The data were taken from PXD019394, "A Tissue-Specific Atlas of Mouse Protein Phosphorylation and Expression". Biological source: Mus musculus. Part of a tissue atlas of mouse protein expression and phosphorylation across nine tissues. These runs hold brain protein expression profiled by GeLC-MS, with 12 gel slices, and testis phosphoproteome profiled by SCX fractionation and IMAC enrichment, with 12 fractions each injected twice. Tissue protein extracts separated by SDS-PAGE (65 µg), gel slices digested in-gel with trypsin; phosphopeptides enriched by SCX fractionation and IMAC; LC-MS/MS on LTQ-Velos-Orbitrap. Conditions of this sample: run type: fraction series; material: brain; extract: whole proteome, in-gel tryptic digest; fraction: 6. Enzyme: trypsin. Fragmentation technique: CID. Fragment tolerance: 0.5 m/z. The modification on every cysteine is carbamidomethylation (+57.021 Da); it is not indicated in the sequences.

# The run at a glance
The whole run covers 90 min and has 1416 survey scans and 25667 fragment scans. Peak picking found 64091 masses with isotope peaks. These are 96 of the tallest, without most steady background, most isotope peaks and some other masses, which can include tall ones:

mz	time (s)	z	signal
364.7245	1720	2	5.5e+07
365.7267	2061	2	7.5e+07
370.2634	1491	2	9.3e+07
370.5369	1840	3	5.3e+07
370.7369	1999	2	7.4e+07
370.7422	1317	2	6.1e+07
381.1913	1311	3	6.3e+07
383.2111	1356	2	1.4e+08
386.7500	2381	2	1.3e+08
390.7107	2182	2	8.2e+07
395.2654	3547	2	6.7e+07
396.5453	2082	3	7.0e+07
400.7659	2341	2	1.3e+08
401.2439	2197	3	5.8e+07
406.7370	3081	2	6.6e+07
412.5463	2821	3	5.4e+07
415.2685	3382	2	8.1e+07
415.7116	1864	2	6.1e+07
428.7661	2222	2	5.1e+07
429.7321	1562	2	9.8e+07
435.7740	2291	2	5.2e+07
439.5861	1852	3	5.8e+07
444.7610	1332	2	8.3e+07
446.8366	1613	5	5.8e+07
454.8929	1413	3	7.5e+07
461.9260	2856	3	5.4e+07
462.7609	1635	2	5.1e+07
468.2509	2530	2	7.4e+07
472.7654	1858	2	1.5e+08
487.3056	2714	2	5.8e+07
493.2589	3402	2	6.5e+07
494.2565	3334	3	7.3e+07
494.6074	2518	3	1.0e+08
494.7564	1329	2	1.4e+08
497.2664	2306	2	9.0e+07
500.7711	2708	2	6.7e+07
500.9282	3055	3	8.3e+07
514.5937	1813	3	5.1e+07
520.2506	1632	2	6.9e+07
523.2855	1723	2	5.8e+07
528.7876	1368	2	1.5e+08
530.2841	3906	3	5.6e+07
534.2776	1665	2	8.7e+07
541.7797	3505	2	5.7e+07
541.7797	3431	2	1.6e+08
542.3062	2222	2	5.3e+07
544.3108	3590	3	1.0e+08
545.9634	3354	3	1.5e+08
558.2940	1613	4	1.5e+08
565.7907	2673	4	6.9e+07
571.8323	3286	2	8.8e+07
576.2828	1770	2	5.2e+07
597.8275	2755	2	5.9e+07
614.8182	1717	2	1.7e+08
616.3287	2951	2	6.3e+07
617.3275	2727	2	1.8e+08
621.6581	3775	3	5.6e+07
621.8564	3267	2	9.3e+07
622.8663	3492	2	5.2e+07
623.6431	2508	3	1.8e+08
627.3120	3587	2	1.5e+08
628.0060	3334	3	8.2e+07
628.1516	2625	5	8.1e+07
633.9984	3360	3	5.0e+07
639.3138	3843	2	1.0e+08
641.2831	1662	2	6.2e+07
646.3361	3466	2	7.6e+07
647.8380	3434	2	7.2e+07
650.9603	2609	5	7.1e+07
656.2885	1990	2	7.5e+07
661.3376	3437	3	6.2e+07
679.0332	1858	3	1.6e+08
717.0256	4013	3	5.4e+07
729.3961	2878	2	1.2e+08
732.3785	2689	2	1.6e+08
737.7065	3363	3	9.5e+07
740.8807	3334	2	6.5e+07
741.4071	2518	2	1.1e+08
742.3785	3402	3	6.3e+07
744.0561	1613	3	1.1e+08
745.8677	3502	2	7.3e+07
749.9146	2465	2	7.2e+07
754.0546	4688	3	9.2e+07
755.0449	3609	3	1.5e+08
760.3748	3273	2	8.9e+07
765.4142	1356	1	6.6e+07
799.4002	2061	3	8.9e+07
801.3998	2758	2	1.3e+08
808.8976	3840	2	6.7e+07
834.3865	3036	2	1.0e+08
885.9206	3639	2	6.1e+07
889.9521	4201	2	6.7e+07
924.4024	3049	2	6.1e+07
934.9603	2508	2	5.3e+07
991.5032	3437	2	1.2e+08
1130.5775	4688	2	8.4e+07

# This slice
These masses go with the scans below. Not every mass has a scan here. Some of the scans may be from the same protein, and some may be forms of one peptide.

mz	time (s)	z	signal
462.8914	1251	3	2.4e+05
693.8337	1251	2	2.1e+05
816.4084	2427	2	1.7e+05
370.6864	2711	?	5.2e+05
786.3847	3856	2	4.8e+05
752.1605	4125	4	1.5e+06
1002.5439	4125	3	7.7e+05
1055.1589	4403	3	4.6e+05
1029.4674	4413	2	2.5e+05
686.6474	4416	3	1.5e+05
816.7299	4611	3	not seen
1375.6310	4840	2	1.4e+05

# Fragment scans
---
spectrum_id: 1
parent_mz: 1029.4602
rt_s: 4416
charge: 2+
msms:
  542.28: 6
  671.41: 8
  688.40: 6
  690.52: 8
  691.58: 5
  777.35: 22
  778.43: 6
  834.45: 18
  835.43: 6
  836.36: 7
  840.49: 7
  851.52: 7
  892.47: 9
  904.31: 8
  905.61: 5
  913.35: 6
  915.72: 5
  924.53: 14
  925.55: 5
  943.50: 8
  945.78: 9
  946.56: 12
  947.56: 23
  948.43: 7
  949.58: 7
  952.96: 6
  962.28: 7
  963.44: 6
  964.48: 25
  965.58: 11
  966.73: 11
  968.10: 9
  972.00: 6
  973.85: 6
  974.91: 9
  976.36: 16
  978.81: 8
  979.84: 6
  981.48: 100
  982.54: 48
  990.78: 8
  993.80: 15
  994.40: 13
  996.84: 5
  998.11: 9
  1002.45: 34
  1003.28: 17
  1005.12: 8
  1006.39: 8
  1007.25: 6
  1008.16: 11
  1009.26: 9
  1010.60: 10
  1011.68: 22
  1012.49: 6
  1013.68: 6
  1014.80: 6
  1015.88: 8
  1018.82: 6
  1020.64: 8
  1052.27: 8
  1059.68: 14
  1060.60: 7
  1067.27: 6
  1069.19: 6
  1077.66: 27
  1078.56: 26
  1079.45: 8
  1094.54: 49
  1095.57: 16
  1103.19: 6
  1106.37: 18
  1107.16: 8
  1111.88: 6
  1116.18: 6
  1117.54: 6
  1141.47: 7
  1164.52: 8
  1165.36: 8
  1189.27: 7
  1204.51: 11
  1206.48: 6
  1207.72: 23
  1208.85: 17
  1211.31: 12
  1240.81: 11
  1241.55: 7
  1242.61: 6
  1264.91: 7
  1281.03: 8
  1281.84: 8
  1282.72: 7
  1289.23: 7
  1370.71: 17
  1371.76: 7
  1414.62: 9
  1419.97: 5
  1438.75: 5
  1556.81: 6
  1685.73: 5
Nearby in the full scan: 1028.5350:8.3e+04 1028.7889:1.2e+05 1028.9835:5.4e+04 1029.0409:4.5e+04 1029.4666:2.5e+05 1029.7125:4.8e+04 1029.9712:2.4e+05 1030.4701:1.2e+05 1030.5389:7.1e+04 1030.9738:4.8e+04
Peak identities:
ion	m/z
y6+	777.35
y7+	924.53
y8+	981.48
y9+	1094.54
y10+	1207.72
y11+	1370.71
b5+	688.40
b7+	964.48
b12+	1556.81
b4-NH3+	542.28
b5-NH3+	671.41
b7-H2O+	946.56
b7-NH3+	947.56
b9-NH3+	1117.54
b6-NH3+ or y13-H2O++	834.45
p-H2O++	1020.64
y6+ M+1	778.43
y7+ M+1	925.55
b7-NH3+ M+1	948.43
b7+ M+1	965.58
y8+ M+1	982.54
y9+ M+1	1095.57
y10+ M+1	1208.85
y11+ M+1	1371.76
Best hit: QEDWEYIIGFCDQINK
Confidence in the match: 90%
Protein: ADP-ribosylation factor-binding protein GGA3 (Gga3, Q8BMI3)

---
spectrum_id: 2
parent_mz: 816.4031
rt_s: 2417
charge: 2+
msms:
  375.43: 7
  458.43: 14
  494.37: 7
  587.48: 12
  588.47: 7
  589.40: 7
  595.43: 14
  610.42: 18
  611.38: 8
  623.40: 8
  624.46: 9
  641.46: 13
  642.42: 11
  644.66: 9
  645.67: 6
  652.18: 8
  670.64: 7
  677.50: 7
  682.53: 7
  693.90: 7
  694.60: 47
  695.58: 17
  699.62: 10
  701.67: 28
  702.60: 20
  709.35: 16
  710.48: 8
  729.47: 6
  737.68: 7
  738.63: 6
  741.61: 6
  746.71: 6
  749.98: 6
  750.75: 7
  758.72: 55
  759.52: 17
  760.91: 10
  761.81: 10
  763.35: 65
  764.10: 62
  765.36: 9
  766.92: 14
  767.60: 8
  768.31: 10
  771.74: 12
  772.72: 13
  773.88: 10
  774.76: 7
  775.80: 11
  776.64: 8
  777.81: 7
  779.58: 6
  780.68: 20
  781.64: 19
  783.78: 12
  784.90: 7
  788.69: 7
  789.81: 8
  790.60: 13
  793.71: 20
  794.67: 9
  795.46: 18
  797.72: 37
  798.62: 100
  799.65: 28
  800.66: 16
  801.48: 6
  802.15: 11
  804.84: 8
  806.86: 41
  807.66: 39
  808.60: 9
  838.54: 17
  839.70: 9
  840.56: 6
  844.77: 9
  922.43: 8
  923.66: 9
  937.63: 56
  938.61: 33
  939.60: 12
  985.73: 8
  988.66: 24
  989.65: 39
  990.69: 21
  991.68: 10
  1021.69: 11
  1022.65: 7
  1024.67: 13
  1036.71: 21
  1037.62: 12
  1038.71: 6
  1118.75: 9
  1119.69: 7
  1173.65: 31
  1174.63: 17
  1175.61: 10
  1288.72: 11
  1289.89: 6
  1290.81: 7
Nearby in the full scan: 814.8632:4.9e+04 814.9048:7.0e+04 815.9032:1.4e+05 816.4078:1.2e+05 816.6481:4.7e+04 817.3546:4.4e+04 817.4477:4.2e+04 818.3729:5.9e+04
Peak identities:
ion	m/z
y4+	610.42
y5+	709.35
y6+	838.54
y7+	937.63
y8+	1036.71
y9+	1173.65
y9++	587.48
y10+	1288.72
y12++	758.72
b4+	458.43
b5+	595.43
b7+	793.71
b8+	922.43
b9+	1021.69
b6-NH3+	677.50
b6+ or y11++	694.60
p-H2O++	806.86
y4+ M+1	611.38
y5+ M+1	710.48
b7+ M+1	794.67
y6+ M+1	839.70
y7+ M+1	938.61
b9+ M+1	1022.65
y8+ M+1	1037.62
y9+ M+1	1174.63
y10+ M+1	1289.89
Best hit: DKVDHVVEVCFQR with an M+1 precursor
Confidence in the match: 99%
Protein: Cullin-4A (Cul4a, Q3TCH7)

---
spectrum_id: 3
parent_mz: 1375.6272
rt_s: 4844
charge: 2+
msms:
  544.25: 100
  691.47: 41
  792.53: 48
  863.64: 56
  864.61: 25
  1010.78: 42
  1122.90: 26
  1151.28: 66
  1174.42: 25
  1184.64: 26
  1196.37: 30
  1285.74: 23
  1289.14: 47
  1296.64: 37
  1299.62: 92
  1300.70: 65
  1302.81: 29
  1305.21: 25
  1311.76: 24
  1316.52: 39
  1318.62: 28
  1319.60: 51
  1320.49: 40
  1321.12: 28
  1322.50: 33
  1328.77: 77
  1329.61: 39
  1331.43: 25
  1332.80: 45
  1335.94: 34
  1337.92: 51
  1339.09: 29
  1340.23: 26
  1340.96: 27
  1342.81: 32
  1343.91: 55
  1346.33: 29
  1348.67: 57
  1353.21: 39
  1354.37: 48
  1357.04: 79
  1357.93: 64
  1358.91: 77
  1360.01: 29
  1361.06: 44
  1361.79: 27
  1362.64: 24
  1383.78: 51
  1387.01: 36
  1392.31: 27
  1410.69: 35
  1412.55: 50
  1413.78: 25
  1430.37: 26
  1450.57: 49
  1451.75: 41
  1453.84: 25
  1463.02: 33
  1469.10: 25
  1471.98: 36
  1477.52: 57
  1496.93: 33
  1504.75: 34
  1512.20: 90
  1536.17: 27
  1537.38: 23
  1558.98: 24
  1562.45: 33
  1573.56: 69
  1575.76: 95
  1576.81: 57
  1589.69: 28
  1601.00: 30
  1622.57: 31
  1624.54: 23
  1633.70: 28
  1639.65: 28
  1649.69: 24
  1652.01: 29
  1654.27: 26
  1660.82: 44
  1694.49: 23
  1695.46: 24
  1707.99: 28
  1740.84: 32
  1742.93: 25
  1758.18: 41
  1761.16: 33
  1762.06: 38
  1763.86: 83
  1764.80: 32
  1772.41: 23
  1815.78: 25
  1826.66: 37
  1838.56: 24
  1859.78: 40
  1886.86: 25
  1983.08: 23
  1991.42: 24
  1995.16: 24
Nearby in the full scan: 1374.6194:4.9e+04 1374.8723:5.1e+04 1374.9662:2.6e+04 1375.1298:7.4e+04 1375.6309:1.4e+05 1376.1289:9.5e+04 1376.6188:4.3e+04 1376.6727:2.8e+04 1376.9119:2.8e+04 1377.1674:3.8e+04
Peak identities:
ion	m/z
y5+	544.25
y6+	691.47
y7+	792.53
y8+	863.64
y9+	1010.78
y11+	1299.62
y12+	1412.55
y13+	1575.76
y15+	1763.86
y23++	1318.62
b11+	1174.42
b13+	1450.57
b16+	1886.86
y8+ M+1	864.61
y11+ M+1	1300.70
b13+ M+1	1451.75
y13+ M+1	1576.81
y15+ M+1	1764.80
Best hit: LSGLELEDEGMYICEFATFPTGNR with an M+1 precursor
Confidence in the match: 90%
Protein: Nectin-1 (Nectin1, Q9JKF6)

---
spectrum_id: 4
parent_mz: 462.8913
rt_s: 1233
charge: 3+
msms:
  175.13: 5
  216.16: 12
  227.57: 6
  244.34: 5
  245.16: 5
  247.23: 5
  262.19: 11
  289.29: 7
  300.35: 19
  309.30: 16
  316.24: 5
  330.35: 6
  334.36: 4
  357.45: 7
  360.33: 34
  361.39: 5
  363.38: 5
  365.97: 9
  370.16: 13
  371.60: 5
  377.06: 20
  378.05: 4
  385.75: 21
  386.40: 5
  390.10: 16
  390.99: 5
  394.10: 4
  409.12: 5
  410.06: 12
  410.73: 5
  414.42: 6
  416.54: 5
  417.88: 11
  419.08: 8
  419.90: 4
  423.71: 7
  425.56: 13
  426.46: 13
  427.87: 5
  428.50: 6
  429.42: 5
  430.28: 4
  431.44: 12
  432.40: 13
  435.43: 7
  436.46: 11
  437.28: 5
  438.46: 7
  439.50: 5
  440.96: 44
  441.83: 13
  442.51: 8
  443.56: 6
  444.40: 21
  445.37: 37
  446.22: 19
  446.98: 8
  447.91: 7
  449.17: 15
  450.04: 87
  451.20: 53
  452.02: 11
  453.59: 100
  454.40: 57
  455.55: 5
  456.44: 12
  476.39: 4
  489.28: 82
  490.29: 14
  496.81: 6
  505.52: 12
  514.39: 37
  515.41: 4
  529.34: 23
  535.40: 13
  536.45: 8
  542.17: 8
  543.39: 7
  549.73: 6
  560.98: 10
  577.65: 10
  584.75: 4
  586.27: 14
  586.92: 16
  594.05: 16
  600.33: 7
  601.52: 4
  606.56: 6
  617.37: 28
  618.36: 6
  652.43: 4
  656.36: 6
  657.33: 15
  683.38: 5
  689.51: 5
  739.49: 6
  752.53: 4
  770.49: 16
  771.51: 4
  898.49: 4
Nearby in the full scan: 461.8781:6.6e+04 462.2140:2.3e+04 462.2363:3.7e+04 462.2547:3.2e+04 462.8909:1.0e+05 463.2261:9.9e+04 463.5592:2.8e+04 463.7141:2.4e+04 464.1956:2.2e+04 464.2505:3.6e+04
Peak identities:
ion	m/z
y1+	175.13
y2+	289.29
y3+	360.33
y4+	489.28
y5+	617.37
y5++	309.30
y6++	365.97
y9++	529.34
y10++	586.27
b2+	216.16
b6+	657.33
b7+	770.49
b7++	385.75
b8+	898.49
b8++	450.04
b9++	514.39
y5-NH3+	600.33
b8-H2O++	440.96
b9-H2O++	505.52
y3+ M+1	361.39
y4+ M+1	490.29
y5+ M+1	618.36
b7+ M+1	771.51
Best hit: SKNPDDLQEANR
Confidence in the match: 99%
Protein: ADP-ribosylation factor-binding protein GGA3 (Gga3, Q8BMI3)

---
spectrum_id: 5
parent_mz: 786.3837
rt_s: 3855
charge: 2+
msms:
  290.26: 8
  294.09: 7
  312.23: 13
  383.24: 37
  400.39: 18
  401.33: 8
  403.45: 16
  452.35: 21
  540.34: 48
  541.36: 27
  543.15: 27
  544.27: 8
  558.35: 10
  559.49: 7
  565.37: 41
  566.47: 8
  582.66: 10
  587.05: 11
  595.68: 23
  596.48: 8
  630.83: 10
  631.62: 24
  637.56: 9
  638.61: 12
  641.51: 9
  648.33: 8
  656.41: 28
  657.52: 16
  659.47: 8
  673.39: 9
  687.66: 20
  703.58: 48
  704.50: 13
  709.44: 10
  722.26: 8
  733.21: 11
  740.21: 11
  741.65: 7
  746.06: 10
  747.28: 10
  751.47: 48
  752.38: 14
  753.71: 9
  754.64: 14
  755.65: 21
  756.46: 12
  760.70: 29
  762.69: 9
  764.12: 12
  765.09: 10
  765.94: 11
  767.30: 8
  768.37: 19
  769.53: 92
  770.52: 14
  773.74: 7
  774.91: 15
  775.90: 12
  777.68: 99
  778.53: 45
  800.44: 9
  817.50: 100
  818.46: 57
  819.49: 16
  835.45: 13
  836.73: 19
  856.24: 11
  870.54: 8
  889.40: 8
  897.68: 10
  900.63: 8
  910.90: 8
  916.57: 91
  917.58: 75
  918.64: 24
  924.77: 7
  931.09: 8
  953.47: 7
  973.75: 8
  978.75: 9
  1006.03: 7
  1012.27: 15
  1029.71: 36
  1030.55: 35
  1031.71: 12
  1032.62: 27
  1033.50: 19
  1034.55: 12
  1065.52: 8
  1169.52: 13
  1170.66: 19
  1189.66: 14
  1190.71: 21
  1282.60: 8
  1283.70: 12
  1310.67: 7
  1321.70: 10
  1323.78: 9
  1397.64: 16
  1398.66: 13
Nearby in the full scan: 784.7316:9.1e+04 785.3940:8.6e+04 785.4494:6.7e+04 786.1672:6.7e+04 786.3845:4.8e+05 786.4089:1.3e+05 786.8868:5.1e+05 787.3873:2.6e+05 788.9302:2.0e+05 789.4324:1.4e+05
Peak identities:
ion	m/z
y2+	290.26
y3+	403.45
y4+	540.34
y5+	703.58
y6+	817.50
y7+	916.57
y8+	1029.71
y9+	1189.66
y11++	687.66
b3+	312.23
b4+	383.24
b6+	656.41
b9+	1032.62
y6-NH3+	800.44
p-H2O++	777.68
b6+ M+1	657.52
y5+ M+1	704.50
y6+ M+1	818.46
b9+ M+1	1033.50
Best hit: [Gln->pyro-Glu]-QSLACIVNYHLDR
Confidence in the match: 99%
Protein: Nectin-1 (Nectin1, Q9JKF6)

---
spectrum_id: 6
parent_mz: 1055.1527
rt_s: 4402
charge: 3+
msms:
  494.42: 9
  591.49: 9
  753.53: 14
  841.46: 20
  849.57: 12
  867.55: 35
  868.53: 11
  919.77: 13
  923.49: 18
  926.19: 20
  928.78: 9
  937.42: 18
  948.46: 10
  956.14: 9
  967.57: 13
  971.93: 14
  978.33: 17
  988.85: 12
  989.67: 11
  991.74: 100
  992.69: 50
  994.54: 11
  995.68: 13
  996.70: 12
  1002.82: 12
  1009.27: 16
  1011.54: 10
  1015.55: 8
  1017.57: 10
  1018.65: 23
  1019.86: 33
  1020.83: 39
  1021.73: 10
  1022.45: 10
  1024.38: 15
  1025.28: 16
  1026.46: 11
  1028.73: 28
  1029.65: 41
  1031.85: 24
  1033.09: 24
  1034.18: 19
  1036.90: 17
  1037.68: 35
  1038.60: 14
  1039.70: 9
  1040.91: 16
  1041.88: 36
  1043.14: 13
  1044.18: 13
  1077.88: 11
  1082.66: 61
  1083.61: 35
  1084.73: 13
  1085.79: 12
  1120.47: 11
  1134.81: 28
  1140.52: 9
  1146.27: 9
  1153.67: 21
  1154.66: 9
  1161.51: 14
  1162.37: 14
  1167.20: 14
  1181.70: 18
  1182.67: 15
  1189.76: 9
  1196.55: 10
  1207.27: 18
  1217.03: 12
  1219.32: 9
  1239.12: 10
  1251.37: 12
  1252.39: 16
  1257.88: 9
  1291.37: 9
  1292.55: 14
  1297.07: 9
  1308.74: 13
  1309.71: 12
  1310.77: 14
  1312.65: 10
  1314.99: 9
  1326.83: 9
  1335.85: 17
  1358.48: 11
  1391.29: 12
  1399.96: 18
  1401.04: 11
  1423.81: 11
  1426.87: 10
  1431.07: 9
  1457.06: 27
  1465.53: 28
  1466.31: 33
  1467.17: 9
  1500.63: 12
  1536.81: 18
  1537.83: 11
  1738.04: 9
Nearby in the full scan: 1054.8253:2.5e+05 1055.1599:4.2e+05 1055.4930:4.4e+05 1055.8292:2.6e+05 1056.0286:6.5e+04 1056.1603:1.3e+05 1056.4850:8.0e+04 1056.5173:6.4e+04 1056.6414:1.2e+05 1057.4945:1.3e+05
Peak identities:
ion	m/z
y4+	494.42
y7+	753.53
y8+	867.55
y9+	995.68
y10+	1082.66
y11+	1181.70
y12+	1312.65
y13+	1426.87
y22++	1219.32
b7+	841.46
b11+	1308.74
b12+	1423.81
b13+	1536.81
b16++	926.19
b17++	991.74
b26++	1465.53
y8+ M+1	868.53
y10+ M+1	1083.61
y11+ M+1	1182.67
b11+ M+1	1309.71
b13+ M+1	1537.83
Best hit: TLGYQYDPEQLDLAENMVSQNDGSFISK with an M+1 precursor
Confidence in the match: 45%
Next best: TLGYQYDPEQ[Deamidated]LDLAENMVSQNDGSFISK (confidence 25%); TLGYQ[Deamidated]YDPEQLDLAENMVSQNDGSFISK (confidence 10%); TLGYQYDPEQLDLAEN[Deamidated]MVSQNDGSFISK (confidence 10%); anything else (confidence 10%)
Protein: Nectin-1 (Nectin1, Q9JKF6)

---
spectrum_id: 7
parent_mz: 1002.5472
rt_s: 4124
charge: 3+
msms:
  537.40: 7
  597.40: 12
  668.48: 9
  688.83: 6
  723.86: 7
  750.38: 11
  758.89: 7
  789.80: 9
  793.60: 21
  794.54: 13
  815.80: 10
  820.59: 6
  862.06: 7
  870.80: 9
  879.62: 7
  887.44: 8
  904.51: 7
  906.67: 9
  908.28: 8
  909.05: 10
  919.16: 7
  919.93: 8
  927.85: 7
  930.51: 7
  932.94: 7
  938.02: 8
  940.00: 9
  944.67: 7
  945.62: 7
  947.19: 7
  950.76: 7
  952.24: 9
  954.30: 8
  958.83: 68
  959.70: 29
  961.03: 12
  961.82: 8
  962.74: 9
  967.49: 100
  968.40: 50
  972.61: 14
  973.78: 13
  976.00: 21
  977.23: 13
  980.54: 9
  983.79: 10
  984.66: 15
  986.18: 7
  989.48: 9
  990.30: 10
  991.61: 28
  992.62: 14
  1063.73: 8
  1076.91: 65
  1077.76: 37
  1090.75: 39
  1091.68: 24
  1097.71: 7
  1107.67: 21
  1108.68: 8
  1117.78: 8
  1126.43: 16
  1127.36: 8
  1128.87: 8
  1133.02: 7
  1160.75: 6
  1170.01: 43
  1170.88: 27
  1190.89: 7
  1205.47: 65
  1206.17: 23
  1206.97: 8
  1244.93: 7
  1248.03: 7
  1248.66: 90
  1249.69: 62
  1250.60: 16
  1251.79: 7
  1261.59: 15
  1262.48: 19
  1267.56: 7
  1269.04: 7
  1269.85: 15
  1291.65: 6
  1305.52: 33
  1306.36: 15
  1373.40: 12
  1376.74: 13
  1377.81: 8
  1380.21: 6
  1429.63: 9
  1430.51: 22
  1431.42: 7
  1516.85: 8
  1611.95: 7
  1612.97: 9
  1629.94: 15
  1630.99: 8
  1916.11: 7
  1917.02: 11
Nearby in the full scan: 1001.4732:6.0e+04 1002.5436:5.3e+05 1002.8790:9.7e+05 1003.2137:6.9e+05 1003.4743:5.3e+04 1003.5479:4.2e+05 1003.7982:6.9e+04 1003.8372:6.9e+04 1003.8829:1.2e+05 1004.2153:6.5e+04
Peak identities:
ion	m/z
y7+	793.60
y8+	906.67
y12+	1248.66
y13+	1376.74
y18+	1916.11
y18++	958.83
y20++	1076.91
y21++	1126.43
y22++	1170.01
y24++	1261.59
y25++	1305.52
y28+++	983.79
b7+	668.48
b10+	991.61
b11+	1090.75
b15+	1516.85
b15++	758.89
b16+	1629.94
b16++	815.80
b17++	879.62
b28++	1430.51
y22-H2O++	1160.75
b16-H2O+	1611.95
b18-H2O++	919.16
b19-H2O++	962.74
y5+ or b6+	597.40
b17-H2O++ or y25+++	870.80
y23++ or b24++	1205.47
y7+ M+1	794.54
b10+ M+1	992.62
b11+ M+1	1091.68
y12+ M+1	1249.69
y13+ M+1	1377.81
b16+ M+1	1630.99
Best hit: GPELSLASVHVPLESIKPSSALPVTAYDK
Confidence in the match: 99%
Protein: ADP-ribosylation factor-binding protein GGA3 (Gga3, Q8BMI3)

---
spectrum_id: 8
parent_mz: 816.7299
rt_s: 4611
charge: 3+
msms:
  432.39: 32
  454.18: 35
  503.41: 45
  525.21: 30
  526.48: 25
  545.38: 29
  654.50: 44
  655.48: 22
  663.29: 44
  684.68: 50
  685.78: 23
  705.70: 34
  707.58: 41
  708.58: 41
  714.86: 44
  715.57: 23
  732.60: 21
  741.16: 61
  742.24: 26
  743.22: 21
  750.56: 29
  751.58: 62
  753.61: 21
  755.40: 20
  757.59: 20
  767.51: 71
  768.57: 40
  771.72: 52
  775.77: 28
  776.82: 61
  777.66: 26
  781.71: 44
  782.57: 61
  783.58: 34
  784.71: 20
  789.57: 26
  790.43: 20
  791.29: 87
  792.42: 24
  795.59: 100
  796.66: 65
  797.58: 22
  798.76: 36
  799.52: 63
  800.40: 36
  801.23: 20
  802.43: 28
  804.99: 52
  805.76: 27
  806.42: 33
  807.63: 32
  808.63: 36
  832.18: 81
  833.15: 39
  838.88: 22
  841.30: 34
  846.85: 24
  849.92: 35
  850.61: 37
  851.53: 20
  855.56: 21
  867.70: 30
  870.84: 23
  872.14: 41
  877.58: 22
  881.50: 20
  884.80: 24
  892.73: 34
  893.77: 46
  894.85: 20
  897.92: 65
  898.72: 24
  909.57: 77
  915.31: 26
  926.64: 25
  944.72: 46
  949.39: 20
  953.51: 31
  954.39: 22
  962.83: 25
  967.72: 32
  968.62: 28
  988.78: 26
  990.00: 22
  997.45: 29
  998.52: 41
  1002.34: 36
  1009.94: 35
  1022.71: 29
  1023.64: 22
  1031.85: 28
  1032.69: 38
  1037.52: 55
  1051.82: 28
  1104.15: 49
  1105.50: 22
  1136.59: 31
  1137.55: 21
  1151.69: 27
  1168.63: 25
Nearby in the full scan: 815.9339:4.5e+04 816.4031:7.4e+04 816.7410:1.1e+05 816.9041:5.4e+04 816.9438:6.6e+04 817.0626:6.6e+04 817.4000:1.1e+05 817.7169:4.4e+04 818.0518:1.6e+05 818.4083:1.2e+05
Peak identities:
ion	m/z
y3+	454.18
y4+	525.21
y5+	654.50
y6+	767.51
y19++	1104.15
b10+	1168.63
b12++	684.68
b16++	897.92
b17++	962.83
y10+ or b20++	1151.69
y5+ M+1	655.48
y6+ M+1	768.57
Best hit: IQSPQEWEAVQ[Deamidated]ALTVLEACM[Oxidation]K
Confidence in the match: 60%
Next best: anything else (confidence 40%)
Protein: ADP-ribosylation factor-binding protein GGA3 (Gga3, Q8BMI3), if the peptide is right

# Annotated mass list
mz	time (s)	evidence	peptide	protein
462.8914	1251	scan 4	SKNPDDLQEANR	Gga3
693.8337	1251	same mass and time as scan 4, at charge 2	SKNPDDLQEANR	Gga3
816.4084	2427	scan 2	DKVDHVVEVCFQR with an M+1 precursor	Cul4a
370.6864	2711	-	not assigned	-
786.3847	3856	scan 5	[Gln->pyro-Glu]-QSLACIVNYHLDR	Nectin1
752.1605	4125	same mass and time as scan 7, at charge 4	GPELSLASVHVPLESIKPSSALPVTAYDK	Gga3
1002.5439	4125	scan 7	GPELSLASVHVPLESIKPSSALPVTAYDK	Gga3
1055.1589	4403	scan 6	TLGYQYDPEQLDLAENMVSQNDGSFISK with an M+1 precursor (modification uncertain)	Nectin1
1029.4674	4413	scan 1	QEDWEYIIGFCDQINK	Gga3
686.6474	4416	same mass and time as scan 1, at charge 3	QEDWEYIIGFCDQINK	Gga3
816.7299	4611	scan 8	IQSPQEWEAVQ[Deamidated]ALTVLEACM[Oxidation]K (uncertain)	Gga3, if the peptide is right
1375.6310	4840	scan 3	LSGLELEDEGMYICEFATFPTGNR with an M+1 precursor	Nectin1

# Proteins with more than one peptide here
- Scans 1, 4 and 7: 3 peptides of ADP-ribosylation factor-binding protein GGA3 (Gga3, Q8BMI3). These scans cover residues 23-38, 184-195 and 571-599 of its 718 residues. Scan 8 may belong here too.
- Scans 3, 5 and 6: 3 peptides of Nectin-1 (Nectin1, Q9JKF6). These scans cover residues 111-134, 222-234 and 483-510 of its 515 residues.